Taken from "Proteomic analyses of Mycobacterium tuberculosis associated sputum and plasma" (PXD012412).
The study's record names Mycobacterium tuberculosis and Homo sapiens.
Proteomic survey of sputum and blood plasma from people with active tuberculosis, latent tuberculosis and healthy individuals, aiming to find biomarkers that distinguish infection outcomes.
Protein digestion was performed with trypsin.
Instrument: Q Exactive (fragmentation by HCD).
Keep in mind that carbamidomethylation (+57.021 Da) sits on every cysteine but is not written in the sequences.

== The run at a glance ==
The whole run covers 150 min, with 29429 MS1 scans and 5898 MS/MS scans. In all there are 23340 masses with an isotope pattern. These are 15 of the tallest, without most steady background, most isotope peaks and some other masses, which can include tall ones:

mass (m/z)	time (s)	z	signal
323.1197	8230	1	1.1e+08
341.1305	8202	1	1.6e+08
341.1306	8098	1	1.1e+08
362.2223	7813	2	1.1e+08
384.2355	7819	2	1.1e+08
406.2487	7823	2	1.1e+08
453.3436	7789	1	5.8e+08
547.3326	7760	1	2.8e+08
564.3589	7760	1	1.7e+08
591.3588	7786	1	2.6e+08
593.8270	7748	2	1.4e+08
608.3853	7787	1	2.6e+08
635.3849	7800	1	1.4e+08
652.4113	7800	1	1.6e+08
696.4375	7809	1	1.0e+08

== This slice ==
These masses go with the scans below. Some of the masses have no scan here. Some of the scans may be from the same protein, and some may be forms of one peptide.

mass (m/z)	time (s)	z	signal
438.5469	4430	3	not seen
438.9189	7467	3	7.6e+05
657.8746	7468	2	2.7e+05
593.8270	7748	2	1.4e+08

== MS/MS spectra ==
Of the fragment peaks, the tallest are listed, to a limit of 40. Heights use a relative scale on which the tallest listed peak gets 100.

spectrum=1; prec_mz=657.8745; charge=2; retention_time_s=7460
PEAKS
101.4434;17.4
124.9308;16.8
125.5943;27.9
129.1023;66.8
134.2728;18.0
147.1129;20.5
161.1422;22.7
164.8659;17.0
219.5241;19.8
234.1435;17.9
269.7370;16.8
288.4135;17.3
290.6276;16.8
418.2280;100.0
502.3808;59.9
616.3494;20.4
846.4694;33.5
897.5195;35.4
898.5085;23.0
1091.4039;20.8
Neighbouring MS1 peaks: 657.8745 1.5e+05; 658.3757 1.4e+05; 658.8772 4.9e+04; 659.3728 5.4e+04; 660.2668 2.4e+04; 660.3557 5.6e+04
Suggested sequence: KGPSVFPLAPSSK
Probability: 0.90
From: Immunoglobulin gamma-1 heavy chain (P0DOX5) (or a close relative)
Ions assigned:
m/z 129.10: y1-H2O
m/z 147.11: y1
m/z 234.14: y2
m/z 418.23: y4
m/z 616.35: b6
m/z 846.47: y8
m/z 897.52: b9

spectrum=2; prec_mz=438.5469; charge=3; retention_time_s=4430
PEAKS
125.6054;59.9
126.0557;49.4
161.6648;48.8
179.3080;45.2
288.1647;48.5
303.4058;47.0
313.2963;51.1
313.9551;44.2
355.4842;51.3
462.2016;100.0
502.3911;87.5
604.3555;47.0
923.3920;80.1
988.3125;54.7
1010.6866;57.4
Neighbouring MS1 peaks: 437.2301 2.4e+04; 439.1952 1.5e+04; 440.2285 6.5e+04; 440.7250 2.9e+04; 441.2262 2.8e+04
Suggested sequence: no confident match

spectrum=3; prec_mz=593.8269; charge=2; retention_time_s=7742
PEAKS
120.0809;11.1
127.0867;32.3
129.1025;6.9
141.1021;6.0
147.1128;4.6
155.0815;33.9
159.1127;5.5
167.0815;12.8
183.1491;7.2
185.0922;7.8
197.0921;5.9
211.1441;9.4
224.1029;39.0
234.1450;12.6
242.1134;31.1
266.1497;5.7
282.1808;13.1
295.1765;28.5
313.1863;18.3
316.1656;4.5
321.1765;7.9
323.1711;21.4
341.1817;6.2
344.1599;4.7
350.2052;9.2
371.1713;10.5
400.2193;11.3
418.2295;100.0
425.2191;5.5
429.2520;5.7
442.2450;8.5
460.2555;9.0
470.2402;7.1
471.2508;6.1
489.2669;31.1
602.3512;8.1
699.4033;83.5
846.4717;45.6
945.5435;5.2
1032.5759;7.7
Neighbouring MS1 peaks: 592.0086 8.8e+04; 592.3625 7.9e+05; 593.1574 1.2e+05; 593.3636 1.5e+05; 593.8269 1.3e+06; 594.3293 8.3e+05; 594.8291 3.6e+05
Compared with scan 1, this peptide measures about 128.10 Da lighter. Shared peaks include scan 1's y1, y2, y4 and y8.
Suggested sequence: GPSVFPLAPSSK
Probability: 0.99
From: Immunoglobulin gamma-1 heavy chain (P0DOX5) (or a close relative)
Ions assigned:
m/z 120.08: immonium F
m/z 127.09: a2
m/z 129.10: y1-H2O
m/z 147.11: y1
m/z 155.08: b2
m/z 167.08: internal PS-H2O
m/z 183.15: internal PL-CO
m/z 185.09: internal PS
m/z 211.14: internal PL
m/z 224.10: b3-H2O
m/z 234.15: y2
m/z 242.11: b3
m/z 282.18: internal PLA
m/z 313.19: a4
m/z 321.18: y3
m/z 323.17: b4-H2O
m/z 341.18: b4
m/z 350.21: y7^2+
m/z 400.22: y4-H2O
m/z 418.23: y4
m/z 429.25: internal FPLA
m/z 470.24: b5-H2O
m/z 471.25: y5-H2O
m/z 489.27: y5
m/z 602.35: y6
m/z 699.40: y7
m/z 846.47: y8
m/z 945.54: y9
m/z 1032.58: y10

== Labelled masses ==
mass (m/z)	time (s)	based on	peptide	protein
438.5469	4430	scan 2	unknown	-
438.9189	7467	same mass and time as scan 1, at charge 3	KGPSVFPLAPSSK	Immunoglobulin gamma-1 heavy chain (P0DOX5) (or a close relative)
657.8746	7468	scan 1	KGPSVFPLAPSSK	Immunoglobulin gamma-1 heavy chain (P0DOX5) (or a close relative)
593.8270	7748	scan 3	GPSVFPLAPSSK	Immunoglobulin gamma-1 heavy chain (P0DOX5) (or a close relative)

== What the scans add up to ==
- Scans 1 and 3: 2 peptides of Immunoglobulin gamma-1 heavy chain (P0DOX5). These scans cover residues 123-135 of its 449 residues. Each could also come from a close relative.